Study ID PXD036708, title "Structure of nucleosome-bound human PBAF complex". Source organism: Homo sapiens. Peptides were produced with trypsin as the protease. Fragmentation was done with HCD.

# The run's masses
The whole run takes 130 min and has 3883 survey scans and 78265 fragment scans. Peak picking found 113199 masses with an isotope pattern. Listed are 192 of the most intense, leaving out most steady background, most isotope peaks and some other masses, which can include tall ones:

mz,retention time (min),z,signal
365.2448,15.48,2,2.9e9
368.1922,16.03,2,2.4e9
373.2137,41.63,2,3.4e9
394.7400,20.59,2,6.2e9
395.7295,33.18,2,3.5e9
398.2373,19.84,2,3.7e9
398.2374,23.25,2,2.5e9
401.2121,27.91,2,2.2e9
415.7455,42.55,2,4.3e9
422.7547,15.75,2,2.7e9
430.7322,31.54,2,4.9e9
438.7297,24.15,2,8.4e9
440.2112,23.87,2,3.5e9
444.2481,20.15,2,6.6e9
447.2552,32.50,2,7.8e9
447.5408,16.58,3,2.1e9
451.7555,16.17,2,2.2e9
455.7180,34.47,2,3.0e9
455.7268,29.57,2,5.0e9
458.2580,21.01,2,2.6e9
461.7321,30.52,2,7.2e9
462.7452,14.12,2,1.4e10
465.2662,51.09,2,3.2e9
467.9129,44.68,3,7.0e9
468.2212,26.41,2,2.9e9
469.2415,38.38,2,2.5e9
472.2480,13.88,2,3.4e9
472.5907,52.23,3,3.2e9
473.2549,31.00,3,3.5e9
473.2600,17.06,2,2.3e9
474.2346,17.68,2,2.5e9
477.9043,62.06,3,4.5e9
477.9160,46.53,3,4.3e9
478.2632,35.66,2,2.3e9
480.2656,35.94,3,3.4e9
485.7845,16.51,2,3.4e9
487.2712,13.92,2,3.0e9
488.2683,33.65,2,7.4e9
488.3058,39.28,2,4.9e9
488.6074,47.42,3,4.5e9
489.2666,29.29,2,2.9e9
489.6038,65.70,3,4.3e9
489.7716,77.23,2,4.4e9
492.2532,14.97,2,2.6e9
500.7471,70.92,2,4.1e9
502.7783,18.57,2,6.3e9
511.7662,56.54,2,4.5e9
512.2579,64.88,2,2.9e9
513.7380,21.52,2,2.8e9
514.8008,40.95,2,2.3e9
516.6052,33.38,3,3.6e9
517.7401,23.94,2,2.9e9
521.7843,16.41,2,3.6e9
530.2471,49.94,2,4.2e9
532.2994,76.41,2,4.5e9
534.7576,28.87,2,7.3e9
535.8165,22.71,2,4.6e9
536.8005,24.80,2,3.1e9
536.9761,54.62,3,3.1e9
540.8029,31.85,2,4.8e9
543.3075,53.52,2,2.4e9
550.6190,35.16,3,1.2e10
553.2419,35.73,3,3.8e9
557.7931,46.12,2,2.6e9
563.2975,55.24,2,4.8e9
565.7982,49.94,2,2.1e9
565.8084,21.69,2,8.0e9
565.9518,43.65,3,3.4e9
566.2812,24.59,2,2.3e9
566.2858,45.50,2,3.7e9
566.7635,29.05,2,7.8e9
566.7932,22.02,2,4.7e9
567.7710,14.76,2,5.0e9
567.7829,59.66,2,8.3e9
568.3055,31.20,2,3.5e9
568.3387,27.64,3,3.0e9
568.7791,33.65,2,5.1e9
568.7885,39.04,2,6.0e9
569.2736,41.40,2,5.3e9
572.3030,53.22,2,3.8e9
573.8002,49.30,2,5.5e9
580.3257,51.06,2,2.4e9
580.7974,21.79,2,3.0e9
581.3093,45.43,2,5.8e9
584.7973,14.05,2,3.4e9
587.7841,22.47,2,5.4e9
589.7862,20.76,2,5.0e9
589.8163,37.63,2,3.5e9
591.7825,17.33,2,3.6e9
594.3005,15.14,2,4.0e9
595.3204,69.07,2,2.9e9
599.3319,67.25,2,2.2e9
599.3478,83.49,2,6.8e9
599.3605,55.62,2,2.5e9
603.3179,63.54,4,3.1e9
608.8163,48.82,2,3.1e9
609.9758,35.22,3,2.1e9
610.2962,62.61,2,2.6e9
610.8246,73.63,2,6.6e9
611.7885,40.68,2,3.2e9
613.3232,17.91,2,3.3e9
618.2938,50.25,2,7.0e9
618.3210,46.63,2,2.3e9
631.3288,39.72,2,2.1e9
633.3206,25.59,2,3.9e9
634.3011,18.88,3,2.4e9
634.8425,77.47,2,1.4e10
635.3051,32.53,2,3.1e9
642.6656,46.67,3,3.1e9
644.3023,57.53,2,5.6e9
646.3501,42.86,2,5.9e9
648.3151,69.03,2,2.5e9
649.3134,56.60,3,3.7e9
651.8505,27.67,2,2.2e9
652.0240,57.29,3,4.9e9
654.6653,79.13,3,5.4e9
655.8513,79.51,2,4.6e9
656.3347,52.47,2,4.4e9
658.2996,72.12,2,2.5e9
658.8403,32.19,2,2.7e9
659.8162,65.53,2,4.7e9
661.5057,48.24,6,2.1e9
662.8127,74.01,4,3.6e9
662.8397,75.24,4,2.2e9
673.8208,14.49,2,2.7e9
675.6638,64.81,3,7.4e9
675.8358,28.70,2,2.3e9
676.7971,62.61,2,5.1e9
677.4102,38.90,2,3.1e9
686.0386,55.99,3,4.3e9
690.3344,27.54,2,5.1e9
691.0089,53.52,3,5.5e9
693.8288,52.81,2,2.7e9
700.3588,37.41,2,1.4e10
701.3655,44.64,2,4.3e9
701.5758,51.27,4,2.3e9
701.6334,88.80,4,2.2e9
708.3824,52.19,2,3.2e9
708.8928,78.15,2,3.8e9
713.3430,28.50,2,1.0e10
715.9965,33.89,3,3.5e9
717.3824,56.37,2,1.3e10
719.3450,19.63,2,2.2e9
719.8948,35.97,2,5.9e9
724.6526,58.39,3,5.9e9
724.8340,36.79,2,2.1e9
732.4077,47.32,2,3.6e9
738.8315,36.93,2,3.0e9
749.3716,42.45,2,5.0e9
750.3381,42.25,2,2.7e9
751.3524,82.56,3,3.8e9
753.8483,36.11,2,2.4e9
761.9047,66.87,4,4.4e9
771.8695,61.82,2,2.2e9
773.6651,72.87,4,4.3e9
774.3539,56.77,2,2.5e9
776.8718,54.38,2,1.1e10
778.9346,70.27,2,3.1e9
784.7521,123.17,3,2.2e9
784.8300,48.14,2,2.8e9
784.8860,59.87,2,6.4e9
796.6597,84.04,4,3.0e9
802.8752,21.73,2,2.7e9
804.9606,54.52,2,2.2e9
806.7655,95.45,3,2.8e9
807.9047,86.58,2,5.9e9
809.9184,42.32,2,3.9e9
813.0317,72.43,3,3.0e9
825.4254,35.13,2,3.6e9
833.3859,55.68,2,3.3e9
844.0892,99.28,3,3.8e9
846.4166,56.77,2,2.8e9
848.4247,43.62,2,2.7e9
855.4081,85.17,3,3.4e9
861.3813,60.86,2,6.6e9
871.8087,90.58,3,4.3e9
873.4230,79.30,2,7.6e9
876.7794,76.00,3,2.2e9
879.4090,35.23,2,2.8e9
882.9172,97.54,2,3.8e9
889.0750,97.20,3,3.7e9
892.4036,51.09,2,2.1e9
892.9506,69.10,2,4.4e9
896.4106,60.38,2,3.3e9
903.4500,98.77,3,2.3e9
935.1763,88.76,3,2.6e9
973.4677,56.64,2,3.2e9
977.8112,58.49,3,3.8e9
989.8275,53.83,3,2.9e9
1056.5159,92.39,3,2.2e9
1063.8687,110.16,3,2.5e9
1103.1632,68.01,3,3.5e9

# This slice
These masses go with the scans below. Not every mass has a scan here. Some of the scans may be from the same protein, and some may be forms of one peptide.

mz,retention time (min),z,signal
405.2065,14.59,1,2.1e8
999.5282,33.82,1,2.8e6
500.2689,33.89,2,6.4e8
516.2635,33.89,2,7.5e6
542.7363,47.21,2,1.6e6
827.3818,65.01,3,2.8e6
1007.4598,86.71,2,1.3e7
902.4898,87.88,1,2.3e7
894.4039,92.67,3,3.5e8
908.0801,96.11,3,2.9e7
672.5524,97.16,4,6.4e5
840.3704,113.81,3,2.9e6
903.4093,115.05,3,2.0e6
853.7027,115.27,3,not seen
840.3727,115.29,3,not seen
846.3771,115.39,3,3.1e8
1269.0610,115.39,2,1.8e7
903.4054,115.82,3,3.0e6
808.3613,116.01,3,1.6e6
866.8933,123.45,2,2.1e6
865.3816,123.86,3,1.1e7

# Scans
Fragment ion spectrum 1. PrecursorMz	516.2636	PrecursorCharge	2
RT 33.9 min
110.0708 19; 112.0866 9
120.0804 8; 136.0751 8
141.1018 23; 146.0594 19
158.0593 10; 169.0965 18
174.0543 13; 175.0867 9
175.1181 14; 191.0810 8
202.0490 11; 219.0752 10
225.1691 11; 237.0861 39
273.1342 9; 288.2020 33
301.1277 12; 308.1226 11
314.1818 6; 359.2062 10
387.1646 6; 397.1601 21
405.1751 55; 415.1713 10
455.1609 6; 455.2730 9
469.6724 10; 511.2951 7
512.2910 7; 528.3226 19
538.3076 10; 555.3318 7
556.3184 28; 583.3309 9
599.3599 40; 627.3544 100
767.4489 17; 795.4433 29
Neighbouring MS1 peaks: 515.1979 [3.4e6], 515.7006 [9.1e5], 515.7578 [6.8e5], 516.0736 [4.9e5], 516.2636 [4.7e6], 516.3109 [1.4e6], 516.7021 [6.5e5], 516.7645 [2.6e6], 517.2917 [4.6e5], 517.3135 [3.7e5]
Fragment matches:
m/z 237.0861: y1+
m/z 308.1226: y2+
m/z 405.1751: y3+
m/z 455.2730: b4+
m/z 556.3184: b5+
m/z 627.3544: b6+
m/z 314.1818: b6++
m/z 795.4433: b8+
m/z 219.0752: y1-H2O+
m/z 387.1646: y3-H2O+
m/z 538.3076: b5-H2O+
m/z 528.3226: a5+
m/z 599.3599: a6+
m/z 767.4489: a8+
m/z 141.1018: int(AP-CO)
m/z 169.0965: int(AP)
m/z 112.0866: imm R-NH3
Best hit: RLANTAPAW[Dioxidation] (90%)

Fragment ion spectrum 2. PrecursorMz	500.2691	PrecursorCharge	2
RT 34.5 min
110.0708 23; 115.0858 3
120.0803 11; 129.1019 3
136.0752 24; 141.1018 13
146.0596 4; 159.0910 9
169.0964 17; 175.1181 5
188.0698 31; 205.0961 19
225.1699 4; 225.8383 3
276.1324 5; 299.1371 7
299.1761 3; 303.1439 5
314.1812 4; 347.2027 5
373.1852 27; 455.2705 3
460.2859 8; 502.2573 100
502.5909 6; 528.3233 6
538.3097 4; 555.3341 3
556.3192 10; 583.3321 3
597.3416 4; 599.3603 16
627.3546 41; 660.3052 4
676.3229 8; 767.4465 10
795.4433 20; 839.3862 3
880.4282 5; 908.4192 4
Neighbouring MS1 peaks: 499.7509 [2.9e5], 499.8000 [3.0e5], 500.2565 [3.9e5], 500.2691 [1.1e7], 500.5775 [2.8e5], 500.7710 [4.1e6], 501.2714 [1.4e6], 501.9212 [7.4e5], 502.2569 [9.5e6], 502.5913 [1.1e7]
Compared with scan 1, the neutral mass is about 31.99 Da lighter. Recurring here: that scan's b4+, b5+, b6+, b6++ and b8+. Moved by the same mass: that scan's y1+ to 205.0961, y2+ to 276.1324, y3+ to 373.1852.
Fragment matches:
m/z 205.0961: y1+
m/z 276.1324: y2+
m/z 373.1852: y3+
m/z 455.2705: b4+
m/z 556.3192: b5+
m/z 627.3546: b6+
m/z 314.1812: b6++
m/z 795.4433: b8+
m/z 538.3097: b5-H2O+
m/z 528.3233: a5+
m/z 599.3603: a6+
m/z 767.4465: a8+
m/z 159.0910: imm W
Best hit: RLANTAPAW (99%)

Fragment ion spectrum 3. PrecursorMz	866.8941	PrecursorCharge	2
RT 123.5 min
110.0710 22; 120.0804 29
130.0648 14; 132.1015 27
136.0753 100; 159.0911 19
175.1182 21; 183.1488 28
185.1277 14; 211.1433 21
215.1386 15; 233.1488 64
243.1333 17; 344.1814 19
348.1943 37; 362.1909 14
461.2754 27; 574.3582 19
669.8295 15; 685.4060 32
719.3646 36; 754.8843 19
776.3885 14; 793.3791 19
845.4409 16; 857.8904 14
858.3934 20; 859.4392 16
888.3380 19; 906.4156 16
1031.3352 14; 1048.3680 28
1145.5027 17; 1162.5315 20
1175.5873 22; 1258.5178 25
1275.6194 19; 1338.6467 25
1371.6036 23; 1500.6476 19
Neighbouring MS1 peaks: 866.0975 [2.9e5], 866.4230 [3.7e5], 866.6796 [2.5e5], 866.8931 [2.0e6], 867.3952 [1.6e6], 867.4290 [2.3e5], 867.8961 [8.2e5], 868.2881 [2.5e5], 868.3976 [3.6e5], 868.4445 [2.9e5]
Fragment matches:
m/z 132.1015: y1+
m/z 233.1488: y2+
m/z 362.1909: y3+
m/z 685.4060: y6+
m/z 845.4409: y7+
m/z 888.3380: b8+
m/z 1048.3680: b9+
m/z 1258.5178: b11+
m/z 1371.6036: b12+
m/z 1500.6476: b13+
m/z 215.1386: y2-H2O+
m/z 344.1814: y3-H2O+
m/z 1031.3352: b9-NH3+
m/z 857.8904: precursor-H2O++
m/z 858.3934: precursor-NH3++
m/z 159.0911: imm W
Best hit: NTGDADQWC[Carbamidomethyl]PLLETL (85%) or anything else (15%)

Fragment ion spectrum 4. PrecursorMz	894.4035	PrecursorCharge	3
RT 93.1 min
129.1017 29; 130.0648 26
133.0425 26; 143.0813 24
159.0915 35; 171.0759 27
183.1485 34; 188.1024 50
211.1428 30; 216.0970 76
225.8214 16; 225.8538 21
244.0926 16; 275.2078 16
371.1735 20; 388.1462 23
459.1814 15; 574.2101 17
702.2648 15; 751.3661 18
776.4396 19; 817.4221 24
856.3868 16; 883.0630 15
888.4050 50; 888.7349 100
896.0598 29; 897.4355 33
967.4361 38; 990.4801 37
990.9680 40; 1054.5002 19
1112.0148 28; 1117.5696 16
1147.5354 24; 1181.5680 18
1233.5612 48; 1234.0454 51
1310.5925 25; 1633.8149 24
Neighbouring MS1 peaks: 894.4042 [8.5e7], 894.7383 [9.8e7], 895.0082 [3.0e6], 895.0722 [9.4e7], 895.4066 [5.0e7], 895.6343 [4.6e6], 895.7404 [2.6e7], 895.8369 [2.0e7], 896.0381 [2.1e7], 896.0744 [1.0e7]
Compared with scan 3, this peptide measures about 948.42 Da heavier. Shifted by that mass: that scan's y2+ to 1181.5680 (y10+ here), y3+ to 1310.5925 (y11+ here), y6+ to 1633.8149 (y14+ here).
Fragment matches:
m/z 275.2078: y2+
m/z 751.3661: y6+
m/z 967.4361: y8+
m/z 1181.5680: y10+
m/z 1310.5925: y11+
m/z 1633.8149: y14+
m/z 817.4221: y14++
m/z 897.4355: y15++
m/z 990.4801: y16++
m/z 1054.5002: y17++
m/z 1112.0148: y18++
m/z 1147.5354: y19++
m/z 1233.5612: y21++
m/z 856.3868: y22+++
m/z 216.0970: b2+
m/z 388.1462: b4+
m/z 459.1814: b5+
m/z 574.2101: b6+
m/z 702.2648: b7+
m/z 129.1017: y1-H2O+
m/z 1117.5696: y10-CH4SO+
m/z 188.1024: a2+
m/z 888.4050: precursor-H2O+++
m/z 888.7349: precursor-NH3+++
m/z 183.1485: int(PL-CO)
m/z 211.1428: int(PL)
m/z 244.0926: int(DQ)
m/z 371.1735: int(C[Carbamidomethyl]PL)
m/z 133.0425: imm C(cam)
m/z 159.0915: imm W
Best hit: NTGDADQWC[Carbamidomethyl]PLLETLTDAEM[Oxidation]EKK (99%)

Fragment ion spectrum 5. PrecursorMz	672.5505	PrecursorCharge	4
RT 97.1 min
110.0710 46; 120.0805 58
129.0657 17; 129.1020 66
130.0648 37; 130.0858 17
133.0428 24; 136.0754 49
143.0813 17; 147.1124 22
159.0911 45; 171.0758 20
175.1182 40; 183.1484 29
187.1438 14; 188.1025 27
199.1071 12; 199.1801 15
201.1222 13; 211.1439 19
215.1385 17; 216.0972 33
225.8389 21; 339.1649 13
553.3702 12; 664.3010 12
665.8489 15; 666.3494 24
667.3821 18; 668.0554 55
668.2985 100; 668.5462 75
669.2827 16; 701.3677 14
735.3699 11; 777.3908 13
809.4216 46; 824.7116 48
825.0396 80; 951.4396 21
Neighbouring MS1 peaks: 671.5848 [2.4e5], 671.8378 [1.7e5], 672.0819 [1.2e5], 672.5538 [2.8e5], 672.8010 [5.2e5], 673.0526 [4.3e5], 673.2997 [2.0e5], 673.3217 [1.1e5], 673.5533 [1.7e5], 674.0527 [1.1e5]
Fragment matches:
m/z 147.1124: y1+
m/z 735.3699: y6+
m/z 951.4396: y8+
m/z 809.4216: y14++
m/z 824.7116: y21+++
m/z 216.0972: b2+
m/z 129.1020: y1-H2O+
m/z 130.0858: y1-NH3+
m/z 188.1025: a2+
m/z 668.0554: precursor-H2O++++
m/z 668.2985: precursor-NH3++++
m/z 133.0428: imm C(cam)
m/z 159.0911: imm W
m/z 668.5462: precursor-NH3++++ M+1
m/z 825.0396: y21+++ M+1
Best hit: NTGDADQWC[Carbamidomethyl]PLLETLTDAEMEKK plus a sodium ion in place of a proton (+21.982 Da), site not determined (40%) or anything else (60%)

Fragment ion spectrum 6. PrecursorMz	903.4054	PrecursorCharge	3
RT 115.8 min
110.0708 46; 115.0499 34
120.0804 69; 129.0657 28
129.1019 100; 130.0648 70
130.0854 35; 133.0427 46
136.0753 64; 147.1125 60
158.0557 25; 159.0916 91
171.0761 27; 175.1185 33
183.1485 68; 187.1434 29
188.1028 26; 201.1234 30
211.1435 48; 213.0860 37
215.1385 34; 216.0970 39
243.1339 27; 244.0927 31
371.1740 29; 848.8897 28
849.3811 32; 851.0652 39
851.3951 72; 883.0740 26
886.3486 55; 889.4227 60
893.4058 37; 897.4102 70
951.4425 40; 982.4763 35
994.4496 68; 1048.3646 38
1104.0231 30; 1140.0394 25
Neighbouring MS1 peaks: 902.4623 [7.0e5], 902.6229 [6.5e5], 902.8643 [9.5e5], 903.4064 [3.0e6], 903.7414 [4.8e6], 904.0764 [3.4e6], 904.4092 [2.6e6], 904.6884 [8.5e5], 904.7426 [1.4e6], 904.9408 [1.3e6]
Fragment matches: no assignments
Best hit: none found

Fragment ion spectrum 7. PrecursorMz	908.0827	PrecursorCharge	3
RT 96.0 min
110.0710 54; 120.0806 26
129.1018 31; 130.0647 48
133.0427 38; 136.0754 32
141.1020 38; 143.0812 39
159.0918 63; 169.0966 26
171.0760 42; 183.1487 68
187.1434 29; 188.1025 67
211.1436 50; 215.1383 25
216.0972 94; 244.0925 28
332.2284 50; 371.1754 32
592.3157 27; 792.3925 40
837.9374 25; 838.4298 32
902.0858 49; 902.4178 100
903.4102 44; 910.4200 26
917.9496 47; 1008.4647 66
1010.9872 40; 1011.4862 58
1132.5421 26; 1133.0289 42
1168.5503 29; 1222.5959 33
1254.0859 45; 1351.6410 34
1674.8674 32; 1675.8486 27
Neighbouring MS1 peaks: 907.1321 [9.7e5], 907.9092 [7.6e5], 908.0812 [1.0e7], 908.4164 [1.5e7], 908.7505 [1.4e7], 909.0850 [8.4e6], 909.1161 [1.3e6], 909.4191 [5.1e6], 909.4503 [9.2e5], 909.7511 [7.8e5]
Fragment matches:
m/z 332.2284: y2+
m/z 592.3157: y4+
m/z 792.3925: y6+
m/z 1008.4647: y8+
m/z 1222.5959: y10+
m/z 1351.6410: y11+
m/z 1674.8674: y14+
m/z 837.9374: y14++
m/z 917.9496: y15++
m/z 1010.9872: y16++
m/z 1132.5421: y18++
m/z 1254.0859: y21++
m/z 216.0972: b2+
m/z 129.1018: y1-H2O+
m/z 188.1025: a2+
m/z 902.0858: precursor-H2O+++
m/z 902.4178: precursor-NH3+++
m/z 183.1487: int(PL-CO)
m/z 187.1434: int(TL-CO)
m/z 211.1436: int(PL)
m/z 215.1383: int(TL)
m/z 244.0925: int(DQ)
m/z 371.1754: int(C[Carbamidomethyl]PL)
m/z 133.0427: imm C(cam)
m/z 159.0918: imm W
m/z 1011.4862: y16++ M+1
Best hit: NTGDADQWC[Carbamidomethyl]PLLETLTDAEMEK[Carbamidomethyl]K (40%) or anything else (60%)

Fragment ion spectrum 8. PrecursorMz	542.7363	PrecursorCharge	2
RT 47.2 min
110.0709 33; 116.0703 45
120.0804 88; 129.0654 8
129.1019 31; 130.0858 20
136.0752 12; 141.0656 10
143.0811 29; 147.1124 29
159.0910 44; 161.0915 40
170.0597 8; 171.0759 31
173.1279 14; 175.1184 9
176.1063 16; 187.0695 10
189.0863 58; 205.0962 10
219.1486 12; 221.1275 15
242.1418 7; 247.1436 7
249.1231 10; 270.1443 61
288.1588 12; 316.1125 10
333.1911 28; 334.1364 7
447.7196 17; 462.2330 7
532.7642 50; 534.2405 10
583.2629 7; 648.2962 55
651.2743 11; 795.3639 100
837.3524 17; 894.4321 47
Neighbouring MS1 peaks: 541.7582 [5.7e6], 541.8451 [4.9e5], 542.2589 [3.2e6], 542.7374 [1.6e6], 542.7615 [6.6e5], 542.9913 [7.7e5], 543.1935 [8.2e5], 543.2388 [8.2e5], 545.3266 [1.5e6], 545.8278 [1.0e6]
Fragment matches:
m/z 175.1184: y1+
m/z 583.2629: y4+
m/z 189.0863: a2+
m/z 120.0804: imm F
Best hit: DTGDIFC[Carbamidomethyl]TR (25%) or anything else (75%)

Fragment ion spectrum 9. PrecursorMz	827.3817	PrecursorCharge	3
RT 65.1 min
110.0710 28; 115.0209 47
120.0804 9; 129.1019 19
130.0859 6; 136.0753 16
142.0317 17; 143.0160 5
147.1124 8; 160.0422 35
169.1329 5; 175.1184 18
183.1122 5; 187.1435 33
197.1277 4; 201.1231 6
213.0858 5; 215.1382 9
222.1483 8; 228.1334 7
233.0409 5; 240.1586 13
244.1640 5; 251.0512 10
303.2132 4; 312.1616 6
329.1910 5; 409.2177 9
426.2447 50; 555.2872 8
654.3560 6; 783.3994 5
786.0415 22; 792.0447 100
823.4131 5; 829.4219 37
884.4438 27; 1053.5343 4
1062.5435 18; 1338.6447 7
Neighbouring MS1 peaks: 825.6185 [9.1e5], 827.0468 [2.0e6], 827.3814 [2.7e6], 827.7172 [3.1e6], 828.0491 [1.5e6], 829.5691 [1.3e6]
Fragment matches: no assignments
Best hit: not identified

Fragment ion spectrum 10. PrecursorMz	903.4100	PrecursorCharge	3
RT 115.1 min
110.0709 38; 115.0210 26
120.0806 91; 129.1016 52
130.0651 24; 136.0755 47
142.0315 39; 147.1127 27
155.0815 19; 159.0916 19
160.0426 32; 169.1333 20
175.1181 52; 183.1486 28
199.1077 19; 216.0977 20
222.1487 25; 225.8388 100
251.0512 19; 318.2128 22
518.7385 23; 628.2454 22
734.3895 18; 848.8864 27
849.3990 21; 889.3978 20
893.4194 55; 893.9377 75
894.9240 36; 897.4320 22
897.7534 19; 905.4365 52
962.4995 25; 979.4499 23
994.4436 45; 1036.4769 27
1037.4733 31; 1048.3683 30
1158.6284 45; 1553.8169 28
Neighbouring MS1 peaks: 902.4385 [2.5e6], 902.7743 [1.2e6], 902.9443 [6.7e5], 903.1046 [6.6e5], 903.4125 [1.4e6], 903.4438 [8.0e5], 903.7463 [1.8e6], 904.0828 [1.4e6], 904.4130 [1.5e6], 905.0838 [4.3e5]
Fragment matches:
m/z 147.1127: y1+
m/z 318.2128: y2+
m/z 893.4194: y7+
m/z 994.4436: y8+
m/z 216.0977: b2+
m/z 1048.3683: b9+
m/z 129.1016: y1-H2O+
m/z 159.0916: imm W
Best hit: NTGDADQWC[Carbamidomethyl]PLLETLTDAEMEK[Carbamyl]K (30%) or NTGDADQWC[Carbamidomethyl]PLLETLTDAEMEKK[Carbamyl] (5%) or anything else (65%)
Too few site-determining ions to place the modification firmly.

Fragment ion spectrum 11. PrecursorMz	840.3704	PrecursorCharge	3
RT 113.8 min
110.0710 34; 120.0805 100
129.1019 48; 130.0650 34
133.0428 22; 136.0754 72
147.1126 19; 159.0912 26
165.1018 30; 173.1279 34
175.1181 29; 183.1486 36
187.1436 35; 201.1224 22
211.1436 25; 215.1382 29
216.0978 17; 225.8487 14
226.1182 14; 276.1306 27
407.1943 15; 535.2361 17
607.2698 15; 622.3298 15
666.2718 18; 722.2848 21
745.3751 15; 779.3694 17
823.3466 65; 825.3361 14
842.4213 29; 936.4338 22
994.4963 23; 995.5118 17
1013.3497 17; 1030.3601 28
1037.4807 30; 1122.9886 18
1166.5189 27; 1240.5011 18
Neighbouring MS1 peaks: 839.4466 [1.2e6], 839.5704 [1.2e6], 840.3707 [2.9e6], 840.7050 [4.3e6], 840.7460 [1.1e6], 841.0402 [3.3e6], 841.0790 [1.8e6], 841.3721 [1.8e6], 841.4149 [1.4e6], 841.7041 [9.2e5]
Fragment matches:
m/z 147.1126: y1+
m/z 407.1943: y3+
m/z 607.2698: y5+
m/z 823.3466: y7+
m/z 936.4338: y8+
m/z 1037.4807: y9+
m/z 1166.5189: y10+
m/z 745.3751: y13++
m/z 216.0978: b2+
m/z 1030.3601: b9+
m/z 1240.5011: b11+
m/z 129.1019: y1-H2O+
m/z 1013.3497: b9-NH3+
m/z 133.0428: imm C(cam)
m/z 159.0912: imm W
Best hit: NTGD[Dehydrated]ADQWC[Carbamidomethyl]PLLETLTDAEMEK (20%) or NTGDAD[Dehydrated]QWC[Carbamidomethyl]PLLETLTDAEMEK (20%) or anything else (60%)
Too few site-determining ions to place the modification firmly.

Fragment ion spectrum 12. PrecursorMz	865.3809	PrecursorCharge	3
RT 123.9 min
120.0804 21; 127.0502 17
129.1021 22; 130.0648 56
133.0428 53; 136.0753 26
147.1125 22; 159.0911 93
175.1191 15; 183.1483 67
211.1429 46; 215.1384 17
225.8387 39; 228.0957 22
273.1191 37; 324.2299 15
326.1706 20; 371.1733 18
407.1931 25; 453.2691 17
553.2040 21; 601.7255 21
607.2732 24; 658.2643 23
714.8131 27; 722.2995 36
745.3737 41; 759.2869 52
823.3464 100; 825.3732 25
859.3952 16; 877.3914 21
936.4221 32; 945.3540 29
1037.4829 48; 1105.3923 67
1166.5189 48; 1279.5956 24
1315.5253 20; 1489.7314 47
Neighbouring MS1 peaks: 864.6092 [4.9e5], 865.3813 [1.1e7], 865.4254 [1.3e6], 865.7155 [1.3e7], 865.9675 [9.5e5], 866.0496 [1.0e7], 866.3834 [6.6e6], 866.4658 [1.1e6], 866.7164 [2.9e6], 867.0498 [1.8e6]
Fragment matches:
m/z 147.1125: y1+
m/z 407.1931: y3+
m/z 607.2732: y5+
m/z 722.2995: y6+
m/z 823.3464: y7+
m/z 936.4221: y8+
m/z 1037.4829: y9+
m/z 1166.5189: y10+
m/z 1279.5956: y11+
m/z 1489.7314: y13+
m/z 745.3737: y13++
m/z 273.1191: b2+
m/z 759.2869: b7+
m/z 945.3540: b8+
m/z 1105.3923: b9+
m/z 1315.5253: b11+
m/z 129.1021: y1-H2O+
m/z 183.1483: int(PL-CO)
m/z 211.1429: int(PL)
m/z 215.1384: int(TL)
m/z 371.1733: int(C[Carbamidomethyl]PL)
m/z 453.2691: int(PLLE)
m/z 133.0428: imm C(cam)
m/z 159.0911: imm W
Best hit: [Carbamidomethyl]-NTGDADQWC[Carbamidomethyl]PLLETLTDAEMEK (20%) or NTGDAD[Carbamidomethyl]QWC[Carbamidomethyl]PLLETLTDAEMEK (10%) or NTGD[Carbamidomethyl]ADQWC[Carbamidomethyl]PLLETLTDAEMEK (10%) or anything else (60%)
Too few site-determining ions to place the modification firmly.

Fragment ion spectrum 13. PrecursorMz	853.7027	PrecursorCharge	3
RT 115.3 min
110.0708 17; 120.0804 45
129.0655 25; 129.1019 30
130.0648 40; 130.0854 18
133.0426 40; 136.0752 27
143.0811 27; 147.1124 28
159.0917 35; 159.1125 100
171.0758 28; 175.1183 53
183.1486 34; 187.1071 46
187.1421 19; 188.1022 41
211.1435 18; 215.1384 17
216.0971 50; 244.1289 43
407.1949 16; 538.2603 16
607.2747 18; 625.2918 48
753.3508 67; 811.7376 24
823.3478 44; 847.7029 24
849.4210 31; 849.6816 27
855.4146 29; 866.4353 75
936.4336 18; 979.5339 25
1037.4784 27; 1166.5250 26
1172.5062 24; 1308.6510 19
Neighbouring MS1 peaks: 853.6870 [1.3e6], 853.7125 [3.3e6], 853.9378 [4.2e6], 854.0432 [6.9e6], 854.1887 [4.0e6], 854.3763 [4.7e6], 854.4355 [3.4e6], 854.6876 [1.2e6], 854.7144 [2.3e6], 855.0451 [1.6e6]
Fragment matches:
m/z 147.1124: y1+
m/z 407.1949: y3+
m/z 607.2747: y5+
m/z 823.3478: y7+
m/z 936.4336: y8+
m/z 1037.4784: y9+
m/z 1166.5250: y10+
m/z 1172.5062: y20++
m/z 216.0971: b2+
m/z 129.1019: y1-H2O+
m/z 130.0854: y1-NH3+
m/z 188.1022: a2+
m/z 847.7029: precursor-H2O+++
m/z 133.0426: imm C(cam)
m/z 159.0917: imm W
Best hit: NTGDADQWC[Carbamidomethyl]PLLETLTDAEMEK, carrying a sodium ion in place of a proton (+21.982 Da) at an undetermined site (40%) or anything else (60%)

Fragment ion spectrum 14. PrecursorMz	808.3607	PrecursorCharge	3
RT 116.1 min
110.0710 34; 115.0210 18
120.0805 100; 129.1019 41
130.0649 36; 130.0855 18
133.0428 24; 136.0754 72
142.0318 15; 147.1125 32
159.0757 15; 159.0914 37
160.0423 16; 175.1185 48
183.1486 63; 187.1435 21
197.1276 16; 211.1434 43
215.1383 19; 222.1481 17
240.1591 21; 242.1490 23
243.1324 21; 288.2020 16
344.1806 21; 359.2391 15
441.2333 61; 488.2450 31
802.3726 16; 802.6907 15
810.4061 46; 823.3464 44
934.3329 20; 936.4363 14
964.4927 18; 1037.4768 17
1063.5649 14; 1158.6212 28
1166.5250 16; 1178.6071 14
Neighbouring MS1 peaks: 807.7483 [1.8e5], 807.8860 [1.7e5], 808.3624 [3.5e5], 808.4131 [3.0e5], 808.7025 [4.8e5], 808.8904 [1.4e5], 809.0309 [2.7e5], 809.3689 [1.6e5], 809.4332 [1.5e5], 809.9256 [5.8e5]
Fragment matches:
m/z 147.1125: y1+
m/z 823.3464: y7+
m/z 936.4363: y8+
m/z 1037.4768: y9+
m/z 1166.5250: y10+
m/z 159.0757: b2+
m/z 934.3329: b8+
m/z 129.1019: y1-H2O+
m/z 130.0855: y1-NH3+
m/z 802.6907: precursor-NH3+++
m/z 344.1806: int(LET)
m/z 133.0428: imm C(cam)
m/z 159.0914: imm W
Best hit: TGDADQWC[Carbamidomethyl]PLLETLTDAEMEK (90%)

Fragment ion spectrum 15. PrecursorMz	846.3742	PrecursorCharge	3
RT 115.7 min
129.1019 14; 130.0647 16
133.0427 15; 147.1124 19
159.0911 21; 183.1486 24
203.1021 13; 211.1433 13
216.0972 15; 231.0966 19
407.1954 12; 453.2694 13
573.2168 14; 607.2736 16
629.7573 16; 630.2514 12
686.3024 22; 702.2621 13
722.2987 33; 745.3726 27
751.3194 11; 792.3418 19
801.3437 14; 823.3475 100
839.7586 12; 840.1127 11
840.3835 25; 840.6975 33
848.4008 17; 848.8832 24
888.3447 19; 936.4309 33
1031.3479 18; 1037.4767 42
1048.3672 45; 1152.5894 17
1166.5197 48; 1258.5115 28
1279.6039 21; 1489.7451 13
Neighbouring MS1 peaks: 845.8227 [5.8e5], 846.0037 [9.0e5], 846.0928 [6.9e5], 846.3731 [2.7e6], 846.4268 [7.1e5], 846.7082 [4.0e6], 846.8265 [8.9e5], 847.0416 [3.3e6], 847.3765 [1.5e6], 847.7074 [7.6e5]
Against scan 14, the neutral mass is about 114.04 Da heavier. The peaks in common include that scan's y1+, y7+, y8+, y9+ and y10+. Shifted by that mass: that scan's b8+ to 1048.3672 (b9+ here).
Fragment matches:
m/z 147.1124: y1+
m/z 407.1954: y3+
m/z 607.2736: y5+
m/z 722.2987: y6+
m/z 823.3475: y7+
m/z 936.4309: y8+
m/z 1037.4767: y9+
m/z 1166.5197: y10+
m/z 1279.6039: y11+
m/z 1489.7451: y13+
m/z 745.3726: y13++
m/z 216.0972: b2+
m/z 702.2621: b7+
m/z 888.3447: b8+
m/z 1048.3672: b9+
m/z 1258.5115: b11+
m/z 129.1019: y1-H2O+
m/z 1031.3479: b9-NH3+
m/z 840.6975: precursor-NH3+++
m/z 183.1486: int(PL-CO)
m/z 203.1021: int(ET-CO)
m/z 211.1433: int(PL)
m/z 231.0966: int(ET)
m/z 453.2694: int(PLLE)
m/z 133.0427: imm C(cam)
m/z 159.0911: imm W
Best hit: NTGDADQWC[Carbamidomethyl]PLLETLTDAEMEK (99%)

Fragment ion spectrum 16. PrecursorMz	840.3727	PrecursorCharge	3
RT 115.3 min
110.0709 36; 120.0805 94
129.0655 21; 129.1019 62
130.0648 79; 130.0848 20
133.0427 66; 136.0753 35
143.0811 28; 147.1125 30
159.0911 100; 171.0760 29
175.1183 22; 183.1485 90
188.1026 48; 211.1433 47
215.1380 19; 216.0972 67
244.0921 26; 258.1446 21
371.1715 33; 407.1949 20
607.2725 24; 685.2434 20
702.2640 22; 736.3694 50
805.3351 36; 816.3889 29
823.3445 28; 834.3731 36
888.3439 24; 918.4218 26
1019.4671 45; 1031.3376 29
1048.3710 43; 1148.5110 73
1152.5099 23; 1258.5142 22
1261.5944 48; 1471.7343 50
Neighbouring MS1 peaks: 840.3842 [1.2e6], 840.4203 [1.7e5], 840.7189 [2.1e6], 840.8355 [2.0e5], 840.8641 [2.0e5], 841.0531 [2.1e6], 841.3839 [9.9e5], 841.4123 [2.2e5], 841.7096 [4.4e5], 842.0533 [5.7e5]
Fragment matches:
m/z 147.1125: y1+
m/z 407.1949: y3+
m/z 607.2725: y5+
m/z 805.3351: y7+
m/z 918.4218: y8+
m/z 1019.4671: y9+
m/z 1148.5110: y10+
m/z 1261.5944: y11+
m/z 1471.7343: y13+
m/z 736.3694: y13++
m/z 816.3889: y14++
m/z 1152.5099: y20++
m/z 216.0972: b2+
m/z 702.2640: b7+
m/z 888.3439: b8+
m/z 1048.3710: b9+
m/z 1258.5142: b11+
m/z 129.1019: y1-H2O+
m/z 130.0848: y1-NH3+
m/z 258.1446: y2-H2O+
m/z 685.2434: b7-NH3+
m/z 188.1026: a2+
m/z 834.3731: precursor-H2O+++
m/z 183.1485: int(PL-CO)
m/z 211.1433: int(PL)
m/z 215.1380: int(TL)
m/z 244.0921: int(DQ)
m/z 371.1715: int(C[Carbamidomethyl]PL)
m/z 133.0427: imm C(cam)
m/z 159.0911: imm W
Best hit: NTGDADQWC[Carbamidomethyl]PLLETLTD[Dehydrated]AEMEK (45%) or NTGDADQWC[Carbamidomethyl]PLLETLT[Dehydrated]DAEMEK (40%)
Too few site-determining ions to place the modification firmly.

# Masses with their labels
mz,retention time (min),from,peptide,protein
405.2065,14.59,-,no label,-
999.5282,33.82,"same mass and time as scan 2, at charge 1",RLANTAPAW,SMARCB1
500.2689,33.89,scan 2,RLANTAPAW,SMARCB1
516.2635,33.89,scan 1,RLANTAPAW[Dioxidation],SMARCB1
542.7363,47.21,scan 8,DTGDIFC[Carbamidomethyl]TR (only a guess),"DSC1, a contaminant, if the peptide is right"
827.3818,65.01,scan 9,no label,-
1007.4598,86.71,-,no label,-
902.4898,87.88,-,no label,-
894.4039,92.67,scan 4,NTGDADQWC[Carbamidomethyl]PLLETLTDAEM[Oxidation]EKK,SMARCB1
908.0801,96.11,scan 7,NTGDADQWC[Carbamidomethyl]PLLETLTDAEMEK[Carbamidomethyl]K (only a guess),"SMARCB1, if the peptide is right"
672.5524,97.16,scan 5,"NTGDADQWC[Carbamidomethyl]PLLETLTDAEMEKK, carrying a sodium ion in place of a proton (+21.982 Da) at an undetermined site (only a guess)","SMARCB1, if the peptide is right"
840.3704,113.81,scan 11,NTGD[Dehydrated]ADQWC[Carbamidomethyl]PLLETLTDAEMEK (only a guess),"SMARCB1, if the peptide is right"
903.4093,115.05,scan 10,NTGDADQWC[Carbamidomethyl]PLLETLTDAEMEK[Carbamyl]K (only a guess),"SMARCB1, if the peptide is right"
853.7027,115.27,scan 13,NTGDADQWC[Carbamidomethyl]PLLETLTDAEMEK with a sodium ion in place of a proton (+21.982 Da); the site is not settled (only a guess),"SMARCB1, if the peptide is right"
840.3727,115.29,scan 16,NTGDADQWC[Carbamidomethyl]PLLETLTD[Dehydrated]AEMEK (site uncertain),SMARCB1
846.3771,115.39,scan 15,NTGDADQWC[Carbamidomethyl]PLLETLTDAEMEK,SMARCB1
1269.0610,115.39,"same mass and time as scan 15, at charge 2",NTGDADQWC[Carbamidomethyl]PLLETLTDAEMEK,SMARCB1
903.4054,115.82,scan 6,no label,-
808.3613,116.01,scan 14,TGDADQWC[Carbamidomethyl]PLLETLTDAEMEK,SMARCB1
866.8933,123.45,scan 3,NTGDADQWC[Carbamidomethyl]PLLETL,SMARCB1
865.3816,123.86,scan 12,[Carbamidomethyl]-NTGDADQWC[Carbamidomethyl]PLLETLTDAEMEK (only a guess),"SMARCB1, if the peptide is right"

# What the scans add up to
- Scans 1, 2, 3, 4, 14, 15 and 16: 5 peptides of SWI/SNF-related matrix-associated actin-dependent regulator of chromatin subfamily B member 1 (SMARCB1, Q12824). These scans cover residues 342-364 and 377-385 of its 385 residues. Scans 5, 7, 10, 11, 12 and 13 may belong here too.